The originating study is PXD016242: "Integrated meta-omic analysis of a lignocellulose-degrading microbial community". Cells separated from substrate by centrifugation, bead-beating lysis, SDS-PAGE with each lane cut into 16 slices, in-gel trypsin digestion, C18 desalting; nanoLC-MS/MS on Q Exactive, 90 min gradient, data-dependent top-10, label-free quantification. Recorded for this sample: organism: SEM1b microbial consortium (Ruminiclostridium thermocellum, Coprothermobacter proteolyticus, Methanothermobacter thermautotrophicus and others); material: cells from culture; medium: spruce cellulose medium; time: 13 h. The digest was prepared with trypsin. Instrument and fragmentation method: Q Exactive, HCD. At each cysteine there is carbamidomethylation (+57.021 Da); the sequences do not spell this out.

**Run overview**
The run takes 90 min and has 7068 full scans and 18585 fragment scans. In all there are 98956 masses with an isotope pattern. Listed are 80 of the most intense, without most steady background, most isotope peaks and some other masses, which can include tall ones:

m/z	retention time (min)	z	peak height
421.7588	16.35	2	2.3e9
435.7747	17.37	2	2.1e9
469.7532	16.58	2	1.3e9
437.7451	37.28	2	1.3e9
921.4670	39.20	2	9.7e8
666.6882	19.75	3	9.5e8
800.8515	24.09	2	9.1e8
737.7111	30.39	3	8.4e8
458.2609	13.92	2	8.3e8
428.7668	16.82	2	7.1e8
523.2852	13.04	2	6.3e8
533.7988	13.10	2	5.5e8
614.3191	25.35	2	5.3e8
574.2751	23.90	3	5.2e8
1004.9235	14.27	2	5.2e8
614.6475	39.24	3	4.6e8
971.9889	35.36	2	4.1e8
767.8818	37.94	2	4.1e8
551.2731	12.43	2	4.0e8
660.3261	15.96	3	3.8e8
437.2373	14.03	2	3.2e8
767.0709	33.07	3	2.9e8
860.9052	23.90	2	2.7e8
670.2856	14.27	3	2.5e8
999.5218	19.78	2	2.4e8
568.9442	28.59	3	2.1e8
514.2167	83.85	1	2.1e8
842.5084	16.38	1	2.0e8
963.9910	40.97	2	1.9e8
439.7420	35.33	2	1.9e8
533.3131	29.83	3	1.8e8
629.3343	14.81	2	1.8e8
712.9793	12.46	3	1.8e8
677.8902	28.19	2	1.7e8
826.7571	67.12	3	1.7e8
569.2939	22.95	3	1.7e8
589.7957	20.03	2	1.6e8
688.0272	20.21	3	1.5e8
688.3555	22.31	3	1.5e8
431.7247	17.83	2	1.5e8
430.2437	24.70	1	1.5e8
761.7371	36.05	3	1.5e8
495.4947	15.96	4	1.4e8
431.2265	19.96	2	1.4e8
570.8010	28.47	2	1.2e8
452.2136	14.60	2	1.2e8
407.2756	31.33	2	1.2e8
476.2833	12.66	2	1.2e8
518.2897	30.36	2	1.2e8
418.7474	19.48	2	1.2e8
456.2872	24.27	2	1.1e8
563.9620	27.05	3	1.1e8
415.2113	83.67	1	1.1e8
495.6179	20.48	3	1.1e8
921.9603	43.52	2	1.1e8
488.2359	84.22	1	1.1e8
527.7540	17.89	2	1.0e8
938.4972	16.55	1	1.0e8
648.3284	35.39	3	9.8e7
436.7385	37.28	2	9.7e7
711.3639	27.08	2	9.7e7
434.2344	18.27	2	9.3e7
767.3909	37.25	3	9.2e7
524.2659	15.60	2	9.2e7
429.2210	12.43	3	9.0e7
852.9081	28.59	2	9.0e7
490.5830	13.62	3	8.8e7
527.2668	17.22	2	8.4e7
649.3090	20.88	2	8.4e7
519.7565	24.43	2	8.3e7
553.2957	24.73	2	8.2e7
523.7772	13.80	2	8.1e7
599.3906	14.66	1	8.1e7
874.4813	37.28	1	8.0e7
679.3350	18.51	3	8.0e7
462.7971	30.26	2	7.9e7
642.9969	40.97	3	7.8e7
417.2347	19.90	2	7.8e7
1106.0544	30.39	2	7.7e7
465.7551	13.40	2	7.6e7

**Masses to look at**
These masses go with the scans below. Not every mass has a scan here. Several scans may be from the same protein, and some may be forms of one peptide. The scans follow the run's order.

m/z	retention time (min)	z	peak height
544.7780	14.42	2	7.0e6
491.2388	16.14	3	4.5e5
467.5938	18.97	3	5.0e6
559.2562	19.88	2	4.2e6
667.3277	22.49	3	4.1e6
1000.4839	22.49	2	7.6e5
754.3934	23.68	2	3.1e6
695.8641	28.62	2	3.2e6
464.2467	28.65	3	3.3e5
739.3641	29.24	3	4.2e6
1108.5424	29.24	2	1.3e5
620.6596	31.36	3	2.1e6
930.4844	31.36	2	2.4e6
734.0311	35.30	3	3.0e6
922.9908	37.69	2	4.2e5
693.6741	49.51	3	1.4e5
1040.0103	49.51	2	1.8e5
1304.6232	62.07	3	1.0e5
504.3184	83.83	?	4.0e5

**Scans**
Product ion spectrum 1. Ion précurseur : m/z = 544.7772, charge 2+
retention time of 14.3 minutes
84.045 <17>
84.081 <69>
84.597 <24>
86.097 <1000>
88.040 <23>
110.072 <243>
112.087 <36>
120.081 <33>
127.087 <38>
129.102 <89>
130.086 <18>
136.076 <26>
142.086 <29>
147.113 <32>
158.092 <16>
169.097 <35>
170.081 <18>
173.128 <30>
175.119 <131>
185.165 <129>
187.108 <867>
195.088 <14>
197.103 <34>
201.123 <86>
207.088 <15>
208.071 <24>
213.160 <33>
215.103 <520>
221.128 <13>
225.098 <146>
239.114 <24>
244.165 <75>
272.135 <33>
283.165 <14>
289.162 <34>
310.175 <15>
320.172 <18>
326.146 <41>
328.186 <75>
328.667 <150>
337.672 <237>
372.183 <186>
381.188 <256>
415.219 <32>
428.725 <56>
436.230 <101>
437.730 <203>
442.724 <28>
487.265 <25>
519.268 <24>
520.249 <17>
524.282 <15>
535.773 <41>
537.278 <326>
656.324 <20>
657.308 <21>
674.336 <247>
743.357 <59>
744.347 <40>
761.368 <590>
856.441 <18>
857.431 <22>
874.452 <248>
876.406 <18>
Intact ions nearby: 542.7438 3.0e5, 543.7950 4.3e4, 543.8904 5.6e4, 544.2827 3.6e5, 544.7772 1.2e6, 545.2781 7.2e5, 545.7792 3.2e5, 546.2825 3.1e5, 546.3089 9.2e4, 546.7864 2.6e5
Fragment assignments: 175.12: y_1 +R | 289.16: y_2 +N | 436.23: y_3 +F | 537.28: y_4 +T | 674.34: y_5 +H | 337.67: y_5(2+) | 761.37: y_6 +S | 381.19: y_6(2+) | 874.45: y_7 +I | 437.73: y_7(2+) | 487.27: y_8(2+) +V | 215.10: b_2 +DV | 328.19: b_3 +I | 415.22: b_4 +S | 158.09: y_1-17 | 272.14: y_2-17 | 519.27: y_4-18 | 520.25: y_4-17 | 656.32: y_5-18 | 657.31: y_5-17 | 328.67: y_5-18(2+) | 743.36: y_6-18 | 744.35: y_6-17 | 372.18: y_6-18(2+) | 856.44: y_7-18 | 857.43: y_7-17 | 428.73: y_7-18(2+) | 310.18: b_3-18 | 88.04: a_1 | 187.11: a_2 | 535.77: prec-18(2+) | 173.13: int IS-28 | 185.17: int VI-28 | 197.10: int SH-28 | 201.12: int IS | 207.09: int SH-18 | 213.16: int VI | 225.10: int SH | 239.11: int HT | 326.15: int SHT | 86.10: L/I immonium | 110.07: H immonium | 112.09: R-17 immonium | 120.08: F immonium
Rank 1: DVISHTFNR [confident]

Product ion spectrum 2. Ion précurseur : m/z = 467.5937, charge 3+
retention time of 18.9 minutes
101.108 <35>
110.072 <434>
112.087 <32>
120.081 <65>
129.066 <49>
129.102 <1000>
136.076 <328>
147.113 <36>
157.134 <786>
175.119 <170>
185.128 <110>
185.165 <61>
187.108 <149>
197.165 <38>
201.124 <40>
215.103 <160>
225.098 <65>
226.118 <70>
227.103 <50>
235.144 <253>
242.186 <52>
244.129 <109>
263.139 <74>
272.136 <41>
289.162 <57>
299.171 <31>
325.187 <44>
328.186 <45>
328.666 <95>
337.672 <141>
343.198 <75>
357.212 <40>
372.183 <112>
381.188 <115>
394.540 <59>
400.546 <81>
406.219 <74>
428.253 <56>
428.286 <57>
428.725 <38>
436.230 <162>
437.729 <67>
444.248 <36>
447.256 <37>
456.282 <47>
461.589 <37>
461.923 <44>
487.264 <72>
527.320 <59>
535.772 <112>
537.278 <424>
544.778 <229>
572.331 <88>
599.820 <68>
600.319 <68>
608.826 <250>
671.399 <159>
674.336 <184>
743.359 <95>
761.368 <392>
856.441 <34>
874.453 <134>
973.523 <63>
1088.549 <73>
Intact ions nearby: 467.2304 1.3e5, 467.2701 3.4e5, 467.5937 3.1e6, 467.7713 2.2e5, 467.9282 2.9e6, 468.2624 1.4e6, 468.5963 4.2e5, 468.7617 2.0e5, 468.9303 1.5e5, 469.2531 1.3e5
Compared with scan 1, this peptide measures about 312.22 Da heavier. Shared peaks include that scan's y_4, y_5, y_5(2+), y_6, y_6(2+), y_7, y_7(2+) and y_8(2+). Shifted by that mass: that scan's b_2 to 527.32 (b_5 here).
Fragment assignments: 175.12: y_1 +R | 289.16: y_2 +N | 436.23: y_3 +F | 537.28: y_4 +T | 674.34: y_5 +H | 337.67: y_5(2+) | 761.37: y_6 +S | 381.19: y_6(2+) | 874.45: y_7 +I | 437.73: y_7(2+) | 973.52: y_8 +V | 487.26: y_8(2+) | 1088.55: y_9 +D | 544.78: y_9(2+) | 608.83: y_10(2+) +K | 406.22: y_10(3+) | 185.13: b_2 +AL | 428.25: b_4 +KD | 527.32: b_5 +V | 272.14: y_2-17 | 328.67: y_5-18(2+) | 743.36: y_6-18 | 372.18: y_6-18(2+) | 856.44: y_7-18 | 428.73: y_7-18(2+) | 535.77: y_9-18(2+) | 599.82: y_10-18(2+) | 157.13: a_2 | 461.59: prec-18(3+) | 187.11: int DV-28 | 201.12: int IS | 215.10: int DV | 225.10: int SH | 242.19: int LK | 244.13: int KD | 328.19: int DVI | 343.20: int KDV | 357.21: int LKD | 456.28: int LKDV | 101.11: K immonium | 110.07: H immonium | 112.09: R-17 immonium | 120.08: F immonium | 461.92: prec-18(3+) 13C | 600.32: y_10-18(2+) 13C
Rank 1: ALKDVISHTFNR [confident]

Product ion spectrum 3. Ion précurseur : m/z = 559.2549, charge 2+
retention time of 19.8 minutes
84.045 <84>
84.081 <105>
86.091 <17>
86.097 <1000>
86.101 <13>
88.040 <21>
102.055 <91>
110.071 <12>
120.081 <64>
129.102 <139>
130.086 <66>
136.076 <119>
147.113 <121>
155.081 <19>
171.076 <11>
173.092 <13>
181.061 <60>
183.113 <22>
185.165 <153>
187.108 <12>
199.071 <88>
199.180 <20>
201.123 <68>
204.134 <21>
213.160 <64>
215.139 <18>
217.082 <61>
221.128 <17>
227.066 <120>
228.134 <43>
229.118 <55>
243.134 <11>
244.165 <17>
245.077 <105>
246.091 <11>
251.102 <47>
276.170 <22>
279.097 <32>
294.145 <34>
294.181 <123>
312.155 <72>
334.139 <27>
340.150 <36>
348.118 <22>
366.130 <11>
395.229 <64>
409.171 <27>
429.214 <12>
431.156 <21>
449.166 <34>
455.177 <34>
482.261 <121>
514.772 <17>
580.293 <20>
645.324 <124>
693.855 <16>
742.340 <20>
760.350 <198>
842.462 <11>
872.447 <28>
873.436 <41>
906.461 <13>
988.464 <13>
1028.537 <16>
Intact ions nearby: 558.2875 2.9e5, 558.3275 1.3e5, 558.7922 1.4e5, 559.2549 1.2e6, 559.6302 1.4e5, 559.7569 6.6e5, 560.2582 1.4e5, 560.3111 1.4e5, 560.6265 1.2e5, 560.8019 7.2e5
Fragment assignments: 147.11: y_1 +K | 294.18: y_2 +F | 395.23: y_3 +T | 482.26: y_4 +S | 645.32: y_5 +Y | 760.35: y_6 +D | 873.44: y_7 +I | 988.46: y_8 +D | 245.08: b_2 +ED | 129.10: y_1-18 | 130.09: y_1-17 | 276.17: y_2-18 | 742.34: y_6-18 | 227.07: b_2-18 | 340.15: b_3-18 | 455.18: b_4-18 | 102.06: a_1 | 217.08: a_2 | 201.12: int DI-28 | 229.12: int DI | 251.10: int YS | 279.10: int DY | 348.12: int DYS-18 | 366.13: int DYS | 84.05: E-18 immonium | 84.08: K-17 immonium | 86.10: L/I immonium | 88.04: D immonium | 120.08: F immonium | 136.08: Y immonium
Rank 1: EDIDYSTFK [confident]

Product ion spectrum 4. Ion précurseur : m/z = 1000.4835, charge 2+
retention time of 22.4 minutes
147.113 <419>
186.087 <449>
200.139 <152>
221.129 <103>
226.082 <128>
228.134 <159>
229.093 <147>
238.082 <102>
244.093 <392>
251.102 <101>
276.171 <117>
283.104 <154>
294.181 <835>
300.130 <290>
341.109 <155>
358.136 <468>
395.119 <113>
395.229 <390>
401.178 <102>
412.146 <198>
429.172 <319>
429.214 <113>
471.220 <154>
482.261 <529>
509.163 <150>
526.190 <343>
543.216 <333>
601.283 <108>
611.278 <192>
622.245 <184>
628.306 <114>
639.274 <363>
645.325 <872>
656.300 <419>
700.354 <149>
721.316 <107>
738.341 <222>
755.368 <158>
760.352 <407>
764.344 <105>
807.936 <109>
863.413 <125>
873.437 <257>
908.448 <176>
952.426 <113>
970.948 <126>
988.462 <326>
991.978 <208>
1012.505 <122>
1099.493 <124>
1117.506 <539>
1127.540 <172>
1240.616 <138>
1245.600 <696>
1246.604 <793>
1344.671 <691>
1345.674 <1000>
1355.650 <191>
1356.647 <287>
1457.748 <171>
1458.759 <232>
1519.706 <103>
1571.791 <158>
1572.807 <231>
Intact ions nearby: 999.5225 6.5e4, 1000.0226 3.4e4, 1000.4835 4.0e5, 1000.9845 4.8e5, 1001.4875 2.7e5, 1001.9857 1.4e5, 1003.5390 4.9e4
Compared with scan 3, the neutral mass is about 882.46 Da heavier. Shared peaks include scan 3's y_1, y_2, y_3, y_4, y_5, y_6, y_7 and y_8. Moved by the same mass: scan 3's b_2 to 1127.54 (b_10 here).
Fragment assignments: 147.11: y_1 +K | 294.18: y_2 +F | 395.23: y_3 +T | 482.26: y_4 +S | 645.33: y_5 +Y | 760.35: y_6 +D | 873.44: y_7 +I | 988.46: y_8 +D | 1117.51: y_9 +E | 1245.60: y_10 +K | 1344.67: y_11 +V | 1457.75: y_12 +I | 1571.79: y_13 +N | 186.09: b_2 +AN | 300.13: b_3 +N | 429.17: b_4 +E | 543.22: b_5 +N | 656.30: b_6 +I | 755.37: b_7 +V | 1012.51: b_9 +KE | 1127.54: b_10 +D | 1240.62: b_11 +I | 1355.65: b_12 +D | 276.17: y_2-18 | 1099.49: y_9-18 | 283.10: b_3-17 | 412.15: b_4-17 | 526.19: b_5-17 | 639.27: b_6-17 | 738.34: b_7-17 | 401.18: a_4 | 628.31: a_6 | 991.98: prec-17(2+) | 200.14: int NI-28 | 226.08: int NE-18 | 228.13: int NI | 229.09: int NN | 244.09: int NE | 251.10: int YS | 358.14: int NNE | 471.22: int NENI | 1246.60: y_10 13C | 1345.67: y_11 13C | 1356.65: b_12 13C | 1458.76: y_12 13C | 1572.81: y_13 13C
Rank 1: ANNENIVKEDIDYSTFK [confident]

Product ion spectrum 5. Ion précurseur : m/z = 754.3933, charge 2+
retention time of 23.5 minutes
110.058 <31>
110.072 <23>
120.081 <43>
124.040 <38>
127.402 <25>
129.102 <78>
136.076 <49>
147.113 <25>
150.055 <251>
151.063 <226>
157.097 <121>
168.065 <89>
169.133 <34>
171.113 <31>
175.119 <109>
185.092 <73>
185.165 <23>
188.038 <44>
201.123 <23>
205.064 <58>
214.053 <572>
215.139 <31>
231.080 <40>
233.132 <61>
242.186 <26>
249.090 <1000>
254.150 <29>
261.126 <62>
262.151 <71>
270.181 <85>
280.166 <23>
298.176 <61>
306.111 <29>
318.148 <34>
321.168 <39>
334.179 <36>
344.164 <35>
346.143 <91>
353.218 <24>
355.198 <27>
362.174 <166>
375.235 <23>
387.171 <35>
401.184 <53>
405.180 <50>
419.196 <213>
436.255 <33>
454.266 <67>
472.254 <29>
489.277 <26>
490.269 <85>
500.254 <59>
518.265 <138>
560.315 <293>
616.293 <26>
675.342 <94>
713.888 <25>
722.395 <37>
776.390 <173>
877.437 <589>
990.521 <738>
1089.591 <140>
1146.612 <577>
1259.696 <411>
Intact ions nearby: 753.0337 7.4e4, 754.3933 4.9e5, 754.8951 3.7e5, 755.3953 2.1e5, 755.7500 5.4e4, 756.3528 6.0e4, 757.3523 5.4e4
Fragment assignments: 175.12: y_1 +R | 262.15: y_2 +S | 375.24: y_3 +I | 489.28: y_4 +N | 560.32: y_5 +A | 675.34: y_6 +D | 776.39: y_7 +T | 877.44: y_8 +T | 990.52: y_9 +I | 1089.59: y_10 +V | 1146.61: y_11 +G | 1259.70: y_12 +I | 249.09: b_2 +TM[Oxidation] | 362.17: b_3 +I | 419.20: b_4 +G | 518.27: b_5 +V | 472.25: y_4-17 | 185.09: b_2-64 | 231.08: b_2-18 | 298.18: b_3-64 | 344.16: b_3-18 | 355.20: b_4-64 | 401.18: b_4-18 | 454.27: b_5-64 | 500.25: b_5-18 | 334.18: a_3 | 490.27: a_5 | 722.40: prec-64(2+) | 129.10: int GV-28 | 157.10: int GV | 171.11: int IG | 201.12: int IS | 215.14: int IT | 233.13: int M[Oxidation]I-28 | 261.13: int M[Oxidation]I | 270.18: int IGV | 318.15: int M[Oxidation]IG
Rank 1: TM[Oxidation]IGVITTDANISR [confident]

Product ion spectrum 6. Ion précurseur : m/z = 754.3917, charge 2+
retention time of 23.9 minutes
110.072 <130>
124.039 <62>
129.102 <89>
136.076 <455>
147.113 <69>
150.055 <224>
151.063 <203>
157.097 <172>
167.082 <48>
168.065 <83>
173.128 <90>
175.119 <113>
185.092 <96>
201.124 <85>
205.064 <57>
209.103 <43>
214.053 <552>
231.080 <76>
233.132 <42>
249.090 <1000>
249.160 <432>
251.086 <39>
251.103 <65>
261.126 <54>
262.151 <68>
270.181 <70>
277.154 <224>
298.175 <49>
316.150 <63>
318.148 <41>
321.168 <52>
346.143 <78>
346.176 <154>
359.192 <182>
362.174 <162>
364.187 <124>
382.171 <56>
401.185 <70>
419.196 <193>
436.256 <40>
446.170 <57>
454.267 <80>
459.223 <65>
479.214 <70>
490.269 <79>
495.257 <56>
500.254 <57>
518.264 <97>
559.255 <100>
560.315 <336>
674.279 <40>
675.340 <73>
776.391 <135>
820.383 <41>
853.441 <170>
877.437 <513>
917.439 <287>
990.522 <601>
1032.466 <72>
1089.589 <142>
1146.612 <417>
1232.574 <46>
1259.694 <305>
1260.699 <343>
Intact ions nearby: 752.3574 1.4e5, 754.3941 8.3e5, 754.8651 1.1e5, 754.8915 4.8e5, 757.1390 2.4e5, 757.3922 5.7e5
Same precursor as scan 5 and at about the same time. Shared peaks include scan 5's y_5, y_6, y_7, y_8, y_9, y_10, y_11 and y_12.
Fragment assignments: 175.12: y_1 +R | 262.15: y_2 +S | 560.32: y_5 +ANI | 675.34: y_6 +D | 776.39: y_7 +T | 877.44: y_8 +T | 990.52: y_9 +I | 1089.59: y_10 +V | 1146.61: y_11 +G | 1259.69: y_12 +I | 249.09: b_2 +TM[Oxidation] | 362.17: b_3 +I | 419.20: b_4 +G | 518.26: b_5 +V | 185.09: b_2-64 | 231.08: b_2-18 | 298.18: b_3-64 | 401.19: b_4-18 | 454.27: b_5-64 | 500.25: b_5-18 | 490.27: a_5 | 129.10: int GV-28 | 157.10: int GV | 173.13: int IS-28 | 201.12: int IS | 233.13: int M[Oxidation]I-28 | 261.13: int M[Oxidation]I | 270.18: int IGV | 318.15: int M[Oxidation]IG | 1260.70: y_12 13C
Rank 1: TM[Oxidation]IGVITTDANISR [confident]

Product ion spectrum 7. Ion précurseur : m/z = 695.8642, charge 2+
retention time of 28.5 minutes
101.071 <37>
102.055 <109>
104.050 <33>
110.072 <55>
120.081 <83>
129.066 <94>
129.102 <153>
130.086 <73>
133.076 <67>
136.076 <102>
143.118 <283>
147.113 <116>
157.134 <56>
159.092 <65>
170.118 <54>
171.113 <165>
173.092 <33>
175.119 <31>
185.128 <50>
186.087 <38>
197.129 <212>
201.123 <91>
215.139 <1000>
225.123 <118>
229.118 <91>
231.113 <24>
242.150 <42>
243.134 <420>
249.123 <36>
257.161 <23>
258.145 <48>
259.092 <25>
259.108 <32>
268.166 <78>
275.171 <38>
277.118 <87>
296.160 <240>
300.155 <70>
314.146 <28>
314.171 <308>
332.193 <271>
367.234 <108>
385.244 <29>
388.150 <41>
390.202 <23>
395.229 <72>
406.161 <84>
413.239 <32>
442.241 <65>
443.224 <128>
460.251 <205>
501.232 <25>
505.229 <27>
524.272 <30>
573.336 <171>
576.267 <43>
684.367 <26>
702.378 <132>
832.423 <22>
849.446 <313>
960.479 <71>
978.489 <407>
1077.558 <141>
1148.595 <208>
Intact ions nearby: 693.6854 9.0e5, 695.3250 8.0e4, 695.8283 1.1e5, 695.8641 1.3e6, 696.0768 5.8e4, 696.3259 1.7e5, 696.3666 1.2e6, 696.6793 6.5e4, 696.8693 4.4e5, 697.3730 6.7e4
Fragment assignments: 147.11: y_1 +K | 275.17: y_2 +Q | 332.19: y_3 +G | 460.25: y_4 +Q | 573.34: y_5 +I | 702.38: y_6 +E | 849.45: y_7 +F | 978.49: y_8 +E | 1077.56: y_9 +V | 1148.60: y_10 +A | 243.13: b_2 +EI | 314.17: b_3 +A | 413.24: b_4 +V | 129.10: y_1-18 | 130.09: y_1-17 | 257.16: y_2-18 | 258.15: y_2-17 | 442.24: y_4-18 | 443.22: y_4-17 | 684.37: y_6-18 | 832.42: y_7-17 | 960.48: y_8-18 | 225.12: b_2-18 | 296.16: b_3-18 | 395.23: b_4-18 | 524.27: b_5-18 | 102.06: a_1 | 215.14: a_2 | 385.24: a_4 | 143.12: int AV-28 | 157.13: int IA-28 | 171.11: int AV | 185.13: int IA | 186.09: int QG | 201.12: int VE-28 | 229.12: int VE | 242.15: int IQ | 249.12: int EF-28 | 259.11: int EF-18 | 277.12: int EF | 300.16: int AVE | 314.15: int QGQ | 388.15: int EFE-18 | 390.20: int FEI | 406.16: int EFE | 505.23: int VEFE | 101.07: Q immonium | 120.08: F immonium
Rank 1: EIAVEFEIQGQK [confident]

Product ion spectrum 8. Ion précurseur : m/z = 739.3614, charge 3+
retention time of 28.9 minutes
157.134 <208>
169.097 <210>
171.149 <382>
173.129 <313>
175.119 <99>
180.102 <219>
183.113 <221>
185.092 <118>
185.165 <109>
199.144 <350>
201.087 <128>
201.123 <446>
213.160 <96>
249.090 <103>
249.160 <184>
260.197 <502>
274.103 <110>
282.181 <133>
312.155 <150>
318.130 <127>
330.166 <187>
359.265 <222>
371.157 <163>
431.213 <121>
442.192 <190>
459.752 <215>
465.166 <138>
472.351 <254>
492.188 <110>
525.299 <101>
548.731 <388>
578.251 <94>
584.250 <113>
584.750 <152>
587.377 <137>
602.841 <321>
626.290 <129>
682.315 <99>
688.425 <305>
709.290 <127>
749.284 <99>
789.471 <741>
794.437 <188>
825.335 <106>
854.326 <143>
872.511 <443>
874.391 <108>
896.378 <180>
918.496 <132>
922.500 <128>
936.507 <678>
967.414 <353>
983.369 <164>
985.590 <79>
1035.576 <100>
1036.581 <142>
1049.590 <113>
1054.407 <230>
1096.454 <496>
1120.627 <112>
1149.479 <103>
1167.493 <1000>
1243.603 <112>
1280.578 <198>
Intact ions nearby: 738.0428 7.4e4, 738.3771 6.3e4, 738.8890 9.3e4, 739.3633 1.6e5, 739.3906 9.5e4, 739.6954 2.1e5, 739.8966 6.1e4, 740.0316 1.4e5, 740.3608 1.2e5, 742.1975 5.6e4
Fragment assignments: 260.20: y_2 +LK | 359.27: y_3 +V | 472.35: y_4 +L | 587.38: y_5 +D | 688.43: y_6 +T | 789.47: y_7 +T | 936.51: y_8 +M[Oxidation] | 1049.59: y_9 +I | 525.30: y_9(2+) | 1120.63: y_10 +A | 201.12: b_2 +LS | 330.17: b_3 +E | 825.34: b_8 | 896.38: b_9 +A | 967.41: b_10 +A | 1096.45: b_11 +E | 548.73: b_11(2+) | 1167.49: b_12 +A | 584.25: b_12(2+) | 1280.58: b_13 +I | 872.51: y_8-64 | 918.50: y_8-18 | 459.75: y_8-18(2+) | 985.59: y_9-64 | 183.11: b_2-18 | 312.16: b_3-18 | 1149.48: b_12-18 | 173.13: a_2 | 185.17: int LV-28 | 201.09: int AE | 213.16: int LV | 249.09: int M[Oxidation]T | 318.13: int TTD | 431.21: int TTDL | 465.17: int M[Oxidation]TTD | 584.75: b_12(2+) 13C
Rank 1: LSEEGGHDAAEAIM[Oxidation]TTDLVLK [confident]

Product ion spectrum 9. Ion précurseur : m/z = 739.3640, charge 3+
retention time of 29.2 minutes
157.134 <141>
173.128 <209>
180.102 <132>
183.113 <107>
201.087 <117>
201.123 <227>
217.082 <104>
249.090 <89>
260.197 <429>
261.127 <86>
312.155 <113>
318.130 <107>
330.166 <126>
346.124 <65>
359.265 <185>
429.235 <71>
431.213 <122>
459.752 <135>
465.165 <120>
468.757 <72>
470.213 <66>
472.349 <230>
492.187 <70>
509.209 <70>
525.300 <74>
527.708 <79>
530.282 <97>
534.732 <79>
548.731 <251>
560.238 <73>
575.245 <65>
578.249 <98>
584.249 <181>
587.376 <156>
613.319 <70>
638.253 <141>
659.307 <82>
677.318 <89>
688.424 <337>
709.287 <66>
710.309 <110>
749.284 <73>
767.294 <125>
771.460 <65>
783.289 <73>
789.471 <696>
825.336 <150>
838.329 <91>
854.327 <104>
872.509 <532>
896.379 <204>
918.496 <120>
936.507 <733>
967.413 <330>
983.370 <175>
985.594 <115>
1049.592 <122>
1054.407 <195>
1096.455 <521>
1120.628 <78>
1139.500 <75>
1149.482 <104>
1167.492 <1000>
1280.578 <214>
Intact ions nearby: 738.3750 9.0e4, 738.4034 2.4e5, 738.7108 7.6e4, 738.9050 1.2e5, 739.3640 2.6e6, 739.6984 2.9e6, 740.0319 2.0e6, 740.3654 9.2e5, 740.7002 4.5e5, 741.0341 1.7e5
Same precursor as scan 8 and at about the same time. Recurring here: that scan's y_4, y_5, y_6, y_7, y_8, y_9, y_9(2+) and y_10.
Fragment assignments: 260.20: y_2 +LK | 359.27: y_3 +V | 472.35: y_4 +L | 587.38: y_5 +D | 688.42: y_6 +T | 789.47: y_7 +T | 936.51: y_8 +M[Oxidation] | 468.76: y_8(2+) | 1049.59: y_9 +I | 525.30: y_9(2+) | 1120.63: y_10 +A | 201.12: b_2 +LS | 330.17: b_3 +E | 710.31: b_7 | 825.34: b_8 +D | 896.38: b_9 +A | 967.41: b_10 +A | 1096.46: b_11 +E | 548.73: b_11(2+) | 1167.49: b_12 +A | 584.25: b_12(2+) | 1280.58: b_13 +I | 771.46: y_7-18 | 872.51: y_8-64 | 918.50: y_8-18 | 459.75: y_8-18(2+) | 985.59: y_9-64 | 183.11: b_2-18 | 312.16: b_3-18 | 1149.48: b_12-18 | 575.25: b_12-18(2+) | 173.13: a_2 | 1139.50: a_12 | 201.09: int AE | 217.08: int SE | 249.09: int M[Oxidation]T | 261.13: int IM[Oxidation] | 318.13: int TTD | 346.12: int SEE | 429.24: int TDLV | 431.21: int TTDL | 465.17: int M[Oxidation]TTD
Rank 1: LSEEGGHDAAEAIM[Oxidation]TTDLVLK [confident]

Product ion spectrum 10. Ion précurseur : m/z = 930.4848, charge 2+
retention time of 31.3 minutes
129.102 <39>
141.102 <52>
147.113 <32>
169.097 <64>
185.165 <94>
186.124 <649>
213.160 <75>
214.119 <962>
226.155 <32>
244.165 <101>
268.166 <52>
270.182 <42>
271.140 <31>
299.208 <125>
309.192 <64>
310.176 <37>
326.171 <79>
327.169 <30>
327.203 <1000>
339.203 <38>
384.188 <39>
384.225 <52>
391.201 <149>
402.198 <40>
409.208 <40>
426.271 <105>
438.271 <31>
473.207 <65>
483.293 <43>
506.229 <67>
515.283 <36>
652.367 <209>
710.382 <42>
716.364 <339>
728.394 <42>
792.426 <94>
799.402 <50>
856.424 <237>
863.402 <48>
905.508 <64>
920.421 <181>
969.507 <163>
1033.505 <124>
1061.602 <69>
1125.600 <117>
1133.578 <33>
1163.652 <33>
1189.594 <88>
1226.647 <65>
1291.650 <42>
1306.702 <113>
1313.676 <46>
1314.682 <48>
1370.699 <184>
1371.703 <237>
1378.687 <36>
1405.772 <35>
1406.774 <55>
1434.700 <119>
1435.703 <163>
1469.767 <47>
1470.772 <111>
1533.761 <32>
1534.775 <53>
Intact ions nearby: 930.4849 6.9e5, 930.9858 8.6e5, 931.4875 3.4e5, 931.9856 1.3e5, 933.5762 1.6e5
Fragment assignments: 147.11: y_1 +K | 244.17: y_2 +P | 391.20: y_3 +M[Oxidation] | 506.23: y_4 +D | 716.36: y_6 +PL | 863.40: y_7 +M[Oxidation] | 920.42: y_8 +G | 1033.51: y_9 +I | 1189.59: y_11 +GV | 1434.70: y_14 +GST | 1533.76: y_15 +V | 214.12: b_2 +NV | 327.20: b_3 +L | 426.27: b_4 +V | 483.29: b_5 +G | 728.39: b_8 +STG | 1469.77: b_15 | 129.10: y_1-18 | 226.16: y_2-18 | 652.37: y_6-64 | 799.40: y_7-64 | 856.42: y_8-64 | 969.51: y_9-64 | 1125.60: y_11-64 | 1226.65: y_12-64 | 1313.68: y_13-64 | 1370.70: y_14-64 | 309.19: b_3-18 | 310.18: b_3-17 | 710.38: b_8-18 | 1405.77: b_15-64 | 186.12: a_2 | 299.21: a_3 | 185.17: int VL-28 | 213.16: int VL | 270.18: int LVG | 326.17: int PLD | 473.21: int M[Oxidation]PLD | 1314.68: y_13-64 13C | 1371.70: y_14-64 13C | 1406.77: b_15-64 13C | 1435.70: y_14 13C | 1534.78: y_15 13C
Rank 1: NVLVGSTGVIGM[Oxidation]PLDM[Oxidation]PK [confident]

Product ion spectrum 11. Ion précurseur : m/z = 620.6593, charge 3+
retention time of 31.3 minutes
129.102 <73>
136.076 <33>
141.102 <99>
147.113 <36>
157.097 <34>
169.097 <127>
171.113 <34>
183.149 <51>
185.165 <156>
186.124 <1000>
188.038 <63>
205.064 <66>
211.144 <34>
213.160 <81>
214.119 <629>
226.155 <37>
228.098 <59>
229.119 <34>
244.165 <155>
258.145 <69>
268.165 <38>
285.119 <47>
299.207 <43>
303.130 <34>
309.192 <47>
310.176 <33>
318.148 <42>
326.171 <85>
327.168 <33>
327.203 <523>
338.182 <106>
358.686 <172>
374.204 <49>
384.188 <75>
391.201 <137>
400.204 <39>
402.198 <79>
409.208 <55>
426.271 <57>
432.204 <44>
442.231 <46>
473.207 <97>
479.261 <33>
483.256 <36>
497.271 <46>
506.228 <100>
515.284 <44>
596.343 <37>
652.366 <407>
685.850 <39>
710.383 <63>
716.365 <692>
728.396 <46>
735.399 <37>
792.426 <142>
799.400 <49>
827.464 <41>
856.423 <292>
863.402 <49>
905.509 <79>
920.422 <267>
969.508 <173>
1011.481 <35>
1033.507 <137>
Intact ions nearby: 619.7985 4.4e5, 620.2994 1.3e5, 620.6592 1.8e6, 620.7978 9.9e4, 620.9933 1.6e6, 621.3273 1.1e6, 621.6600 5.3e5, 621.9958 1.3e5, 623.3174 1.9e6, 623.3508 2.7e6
Same neutral mass as scan 10, at another charge and at about the same time. Recurring here: scan 10's y_1, y_2, y_3, y_4, y_6, y_7, y_8 and y_9.
Fragment assignments: 147.11: y_1 +K | 244.17: y_2 +P | 391.20: y_3 +M[Oxidation] | 506.23: y_4 +D | 716.37: y_6 +PL | 358.69: y_6(2+) | 863.40: y_7 +M[Oxidation] | 432.20: y_7(2+) | 920.42: y_8 +G | 1033.51: y_9 +I | 214.12: b_2 +NV | 327.20: b_3 +L | 426.27: b_4 +V | 728.40: b_8 | 827.46: b_9 +V | 129.10: y_1-18 | 226.16: y_2-18 | 442.23: y_4-64 | 652.37: y_6-64 | 799.40: y_7-64 | 400.20: y_7-64(2+) | 856.42: y_8-64 | 969.51: y_9-64 | 309.19: b_3-18 | 310.18: b_3-17 | 710.38: b_8-18 | 186.12: a_2 | 299.21: a_3 | 157.10: int VG | 171.11: int IG | 183.15: int PL-28 | 185.17: int VL-28 | 205.06: int GM[Oxidation] | 211.14: int PL | 213.16: int VL | 229.12: int LD | 258.15: int TGV | 303.13: int GSTG | 318.15: int IGM[Oxidation] | 326.17: int PLD | 473.21: int M[Oxidation]PLD
Rank 1: NVLVGSTGVIGM[Oxidation]PLDM[Oxidation]PK [confident]

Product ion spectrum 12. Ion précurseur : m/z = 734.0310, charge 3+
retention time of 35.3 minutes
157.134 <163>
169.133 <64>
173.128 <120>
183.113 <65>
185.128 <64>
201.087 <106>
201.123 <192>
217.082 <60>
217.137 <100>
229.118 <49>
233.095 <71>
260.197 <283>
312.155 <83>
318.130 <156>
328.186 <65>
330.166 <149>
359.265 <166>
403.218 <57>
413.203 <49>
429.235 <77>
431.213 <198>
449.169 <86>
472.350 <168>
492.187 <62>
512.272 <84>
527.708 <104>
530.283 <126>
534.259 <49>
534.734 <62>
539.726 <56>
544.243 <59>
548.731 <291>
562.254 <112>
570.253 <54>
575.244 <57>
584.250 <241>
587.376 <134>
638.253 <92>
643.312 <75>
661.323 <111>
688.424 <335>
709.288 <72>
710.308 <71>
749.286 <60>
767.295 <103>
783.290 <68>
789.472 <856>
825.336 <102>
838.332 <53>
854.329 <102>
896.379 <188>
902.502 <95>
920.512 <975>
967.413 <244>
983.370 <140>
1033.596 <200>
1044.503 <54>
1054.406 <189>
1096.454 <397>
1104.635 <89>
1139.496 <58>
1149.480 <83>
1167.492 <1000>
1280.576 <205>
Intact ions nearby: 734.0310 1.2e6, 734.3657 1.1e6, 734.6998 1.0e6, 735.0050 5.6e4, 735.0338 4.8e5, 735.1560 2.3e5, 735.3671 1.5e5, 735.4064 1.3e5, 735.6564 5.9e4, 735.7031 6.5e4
Compared with scan 8, this peptide measures about 15.99 Da lighter. The peaks in common include that scan's b_12(2+), b_13, y_2, y_3, y_4, y_5, y_6 and y_7. Shifted by that mass: scan 8's y_8 to 920.51, y_9 to 1033.60, y_10 to 1104.64.
Fragment assignments: 260.20: y_2 +LK | 359.27: y_3 +V | 472.35: y_4 +L | 587.38: y_5 +D | 688.42: y_6 +T | 789.47: y_7 +T | 920.51: y_8 +M | 1033.60: y_9 +I | 1104.64: y_10 +A | 201.12: b_2 +LS | 330.17: b_3 +E | 710.31: b_7 | 825.34: b_8 +D | 896.38: b_9 +A | 967.41: b_10 +A | 1096.45: b_11 +E | 548.73: b_11(2+) | 1167.49: b_12 +A | 584.25: b_12(2+) | 1280.58: b_13 +I | 902.50: y_8-18 | 183.11: b_2-18 | 312.16: b_3-18 | 539.73: b_11-18(2+) | 1149.48: b_12-18 | 575.24: b_12-18(2+) | 173.13: a_2 | 1139.50: a_12 | 157.13: int AI-28 | 185.13: int AI | 201.09: int AE | 217.08: int SE | 229.12: int DL | 233.10: int MT | 318.13: int TTD | 328.19: int DLV | 429.24: int TDLV | 431.21: int TTDL | 449.17: int MTTD
Rank 1: LSEEGGHDAAEAIMTTDLVLK [confident]

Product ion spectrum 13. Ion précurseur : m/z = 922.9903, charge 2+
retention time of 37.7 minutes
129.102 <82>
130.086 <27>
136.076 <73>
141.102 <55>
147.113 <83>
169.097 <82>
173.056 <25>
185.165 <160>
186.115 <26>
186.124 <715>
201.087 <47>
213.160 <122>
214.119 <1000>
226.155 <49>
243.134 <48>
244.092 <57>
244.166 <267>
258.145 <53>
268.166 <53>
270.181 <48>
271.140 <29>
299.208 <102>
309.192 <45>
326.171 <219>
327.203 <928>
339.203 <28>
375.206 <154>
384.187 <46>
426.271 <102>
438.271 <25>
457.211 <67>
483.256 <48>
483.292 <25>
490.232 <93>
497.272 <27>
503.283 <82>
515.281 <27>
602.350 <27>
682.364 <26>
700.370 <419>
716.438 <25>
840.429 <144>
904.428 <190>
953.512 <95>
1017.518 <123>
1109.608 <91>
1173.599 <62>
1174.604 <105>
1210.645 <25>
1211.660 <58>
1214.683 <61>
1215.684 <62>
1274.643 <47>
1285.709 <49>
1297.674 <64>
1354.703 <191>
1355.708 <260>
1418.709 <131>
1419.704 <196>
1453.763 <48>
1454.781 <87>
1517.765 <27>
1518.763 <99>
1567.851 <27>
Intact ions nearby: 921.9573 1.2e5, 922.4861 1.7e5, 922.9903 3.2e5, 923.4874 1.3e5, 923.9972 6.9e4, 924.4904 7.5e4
Fragment assignments: 147.11: y_1 +K | 244.17: y_2 +P | 375.21: y_3 +M | 490.23: y_4 +D | 700.37: y_6 +PL | 904.43: y_8 +GM[Oxidation] | 1017.52: y_9 +I | 1173.60: y_11 +GV | 1274.64: y_12 +T | 1418.71: y_14 +GS | 1517.77: y_15 +V | 214.12: b_2 +NV | 327.20: b_3 +L | 426.27: b_4 +V | 483.29: b_5 +G | 129.10: y_1-18 | 130.09: y_1-17 | 226.16: y_2-18 | 682.36: y_6-18 | 840.43: y_8-64 | 953.51: y_9-64 | 1109.61: y_11-64 | 1210.65: y_12-64 | 1297.67: y_13-64 | 1354.70: y_14-64 | 1453.76: y_15-64 | 309.19: b_3-18 | 186.12: a_2 | 299.21: a_3 | 185.17: int VL-28 | 213.16: int VL | 258.15: int TGV | 270.18: int LVG | 326.17: int PLD | 457.21: int PLDM | 1174.60: y_11 13C | 1355.71: y_14-64 13C | 1419.70: y_14 13C | 1518.76: y_15 13C
Rank 1: NVLVGSTGVIGM[Oxidation]PLDMPK as its M+1 isotope [confident]

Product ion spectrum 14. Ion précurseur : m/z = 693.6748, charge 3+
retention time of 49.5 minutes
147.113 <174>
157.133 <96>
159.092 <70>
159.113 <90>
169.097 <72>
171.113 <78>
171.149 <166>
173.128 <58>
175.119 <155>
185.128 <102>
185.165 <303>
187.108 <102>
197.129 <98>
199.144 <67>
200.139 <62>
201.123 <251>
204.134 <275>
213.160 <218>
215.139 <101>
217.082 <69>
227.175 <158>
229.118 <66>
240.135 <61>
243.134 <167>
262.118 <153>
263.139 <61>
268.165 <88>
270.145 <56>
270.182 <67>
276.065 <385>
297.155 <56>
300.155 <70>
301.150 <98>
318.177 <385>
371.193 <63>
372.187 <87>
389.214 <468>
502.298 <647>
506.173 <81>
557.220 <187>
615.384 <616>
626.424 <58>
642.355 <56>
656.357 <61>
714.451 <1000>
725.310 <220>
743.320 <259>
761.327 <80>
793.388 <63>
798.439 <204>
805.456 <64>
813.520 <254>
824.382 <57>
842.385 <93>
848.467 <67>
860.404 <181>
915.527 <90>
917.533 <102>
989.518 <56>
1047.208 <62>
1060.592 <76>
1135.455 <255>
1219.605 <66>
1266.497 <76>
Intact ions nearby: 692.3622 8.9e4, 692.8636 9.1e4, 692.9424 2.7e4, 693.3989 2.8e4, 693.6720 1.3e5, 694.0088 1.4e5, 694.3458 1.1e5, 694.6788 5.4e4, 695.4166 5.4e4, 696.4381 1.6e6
Fragment assignments: 147.11: y_1 +K | 204.13: y_2 +G | 318.18: y_3 +N | 389.21: y_4 +A | 502.30: y_5 +L | 615.38: y_6 +I | 714.45: y_7 +V | 813.52: y_8 +V | 187.11: b_2 +VS | 761.33: b_8 | 860.40: b_9 +V | 1135.46: b_11 +CD | 1266.50: b_12 +M | 301.15: y_3-17 | 372.19: y_4-17 | 169.10: b_2-18 | 268.17: b_3-18 | 743.32: b_8-18 | 842.39: b_9-18 | 159.11: a_2 | 157.13: int LA-28 | 171.15: int VV-28 | 185.13: int LA | 185.17: int VI-28 | 199.14: int VV | 213.16: int VI | 217.08: int DT | 227.18: int IL | 276.07: int CD | 506.17: int VCDM
Rank 1: VSVDGDTSVCDMVVILANGK [confident]

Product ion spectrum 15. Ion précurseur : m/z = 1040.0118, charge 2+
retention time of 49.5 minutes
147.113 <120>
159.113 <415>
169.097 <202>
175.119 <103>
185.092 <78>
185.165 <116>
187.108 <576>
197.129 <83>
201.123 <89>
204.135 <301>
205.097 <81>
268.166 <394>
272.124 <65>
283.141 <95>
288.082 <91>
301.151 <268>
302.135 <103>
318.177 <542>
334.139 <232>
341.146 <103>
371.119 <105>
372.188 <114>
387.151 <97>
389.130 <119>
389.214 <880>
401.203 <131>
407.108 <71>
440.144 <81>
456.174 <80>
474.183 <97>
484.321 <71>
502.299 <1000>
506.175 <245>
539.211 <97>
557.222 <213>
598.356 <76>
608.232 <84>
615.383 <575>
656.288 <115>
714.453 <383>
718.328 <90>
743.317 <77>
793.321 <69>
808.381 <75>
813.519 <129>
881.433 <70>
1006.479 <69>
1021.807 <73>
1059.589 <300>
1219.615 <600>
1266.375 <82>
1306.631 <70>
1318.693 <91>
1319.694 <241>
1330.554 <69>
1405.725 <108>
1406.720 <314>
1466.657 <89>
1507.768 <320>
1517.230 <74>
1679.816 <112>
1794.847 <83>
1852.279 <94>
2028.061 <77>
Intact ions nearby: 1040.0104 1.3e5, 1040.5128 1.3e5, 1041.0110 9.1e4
The same neutral mass as scan 14, in a different charge state and at about the same time. Shared peaks include that scan's y_1, y_2, y_3, y_4, y_5, y_6, y_7 and y_8.
Fragment assignments: 147.11: y_1 +K | 204.14: y_2 +G | 318.18: y_3 +N | 389.21: y_4 +A | 502.30: y_5 +L | 615.38: y_6 +I | 714.45: y_7 +V | 813.52: y_8 +V | 1059.59: y_10 +DM | 1219.62: y_11 +C | 1318.69: y_12 +V | 1405.73: y_13 +S | 187.11: b_2 +VS | 401.20: b_4 +VD | 301.15: y_3-17 | 372.19: y_4-17 | 598.36: y_6-17 | 169.10: b_2-18 | 268.17: b_3-18 | 656.29: b_7-18 | 743.32: b_8-18 | 159.11: a_2 | 272.12: int VDG | 288.08: int DGD | 302.14: int SVD | 387.15: int VDGD | 389.13: int DGDT | 407.11: int CDM | 506.18: int VCDM
Rank 1: VSVDGDTSVCDMVVILANGK [confident]

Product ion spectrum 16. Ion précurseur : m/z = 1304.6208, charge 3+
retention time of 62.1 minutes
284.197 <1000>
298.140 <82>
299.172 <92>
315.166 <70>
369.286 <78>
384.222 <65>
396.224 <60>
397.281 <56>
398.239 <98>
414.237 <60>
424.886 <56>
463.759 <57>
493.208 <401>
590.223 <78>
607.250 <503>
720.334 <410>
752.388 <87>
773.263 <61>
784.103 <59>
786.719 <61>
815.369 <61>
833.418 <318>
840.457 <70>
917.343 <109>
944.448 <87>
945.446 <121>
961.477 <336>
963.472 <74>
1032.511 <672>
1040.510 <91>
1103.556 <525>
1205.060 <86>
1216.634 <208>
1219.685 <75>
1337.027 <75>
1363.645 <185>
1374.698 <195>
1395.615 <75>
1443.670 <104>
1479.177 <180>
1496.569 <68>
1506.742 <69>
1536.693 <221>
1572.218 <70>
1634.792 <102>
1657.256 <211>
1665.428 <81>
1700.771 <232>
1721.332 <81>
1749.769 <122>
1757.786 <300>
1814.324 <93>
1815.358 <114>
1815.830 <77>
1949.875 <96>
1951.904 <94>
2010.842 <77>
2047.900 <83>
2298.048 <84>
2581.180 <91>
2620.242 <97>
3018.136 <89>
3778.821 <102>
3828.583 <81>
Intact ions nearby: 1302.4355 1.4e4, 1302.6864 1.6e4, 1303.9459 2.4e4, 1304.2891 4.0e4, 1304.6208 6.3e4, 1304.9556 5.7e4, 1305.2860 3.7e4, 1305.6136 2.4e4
Fragment assignments: 493.21: y_4 | 607.25: y_5 +N | 720.33: y_6 +L | 833.42: y_7 +L | 961.48: y_8 +Q | 1032.51: y_9 +A | 1103.56: y_10 +A | 1216.63: y_11 +L | 1374.70: y_13 +AS | 1634.79: y_15 +EM | 1949.88: y_18 +DAE | 2298.05: y_21 +GYK | 1363.65: y_25(2+) | 1443.67: y_26(2+) +C | 1479.18: y_27(2+) +A | 1657.26: y_31(2+) | 1700.77: y_32(2+) +S | 1757.79: y_33(2+) +N | 1814.32: y_34(2+) +I | 284.20: b_3 +ALV | 397.28: b_4 +I | 840.46: b_9 | 315.17: y_3-18 | 590.22: y_5-17 | 944.45: y_8-17 | 1205.06: y_22-18(2+) | 752.39: b_8-17 | 1815.83: b_18-18 | 1395.62: b_27-18(2+) | 369.29: a_4 | 384.22: int LAAQ | 414.24: int VINS | 945.45: y_8-17 13C
Rank 1: ALVINSGNANACLGEQ[Deamidated]GYKDAEEMASLAAQLLNCDAK as its M+1 isotope [probable]

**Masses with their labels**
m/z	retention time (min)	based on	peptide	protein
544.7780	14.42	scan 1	DVISHTFNR	argJ
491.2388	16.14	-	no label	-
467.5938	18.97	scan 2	ALKDVISHTFNR	argJ
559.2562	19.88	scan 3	EDIDYSTFK	argJ
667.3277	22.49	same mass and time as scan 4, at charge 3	ANNENIVKEDIDYSTFK	argJ
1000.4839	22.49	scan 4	ANNENIVKEDIDYSTFK	argJ
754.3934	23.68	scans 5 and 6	TM[Oxidation]IGVITTDANISR	argJ
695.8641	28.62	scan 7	EIAVEFEIQGQK	argJ
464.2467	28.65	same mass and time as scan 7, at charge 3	EIAVEFEIQGQK	argJ
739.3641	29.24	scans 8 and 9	LSEEGGHDAAEAIM[Oxidation]TTDLVLK	argJ
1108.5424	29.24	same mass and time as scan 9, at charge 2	LSEEGGHDAAEAIM[Oxidation]TTDLVLK	argJ
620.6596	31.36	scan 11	NVLVGSTGVIGM[Oxidation]PLDM[Oxidation]PK	argJ
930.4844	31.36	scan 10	NVLVGSTGVIGM[Oxidation]PLDM[Oxidation]PK	argJ
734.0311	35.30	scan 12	LSEEGGHDAAEAIMTTDLVLK	argJ
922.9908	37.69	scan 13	NVLVGSTGVIGM[Oxidation]PLDMPK as its M+1 isotope	argJ
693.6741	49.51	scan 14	VSVDGDTSVCDMVVILANGK	argJ
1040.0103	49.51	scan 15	VSVDGDTSVCDMVVILANGK	argJ
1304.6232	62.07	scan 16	ALVINSGNANACLGEQ[Deamidated]GYKDAEEMASLAAQLLNCDAK as its M+1 isotope	argJ
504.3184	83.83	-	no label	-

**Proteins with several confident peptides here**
- Scans 1, 2, 3, 4, 5, 6, 7, 8, 9, 10, 11, 12, 13, 14, 15 and 16: 10 peptides of Arginine biosynthesis bifunctional protein ArgJ (argJ, A3DBJ3, Acetivibrio thermocellus). These scans cover residues 71-125, 137-169, 188-201 and 207-255 of its 401 residues.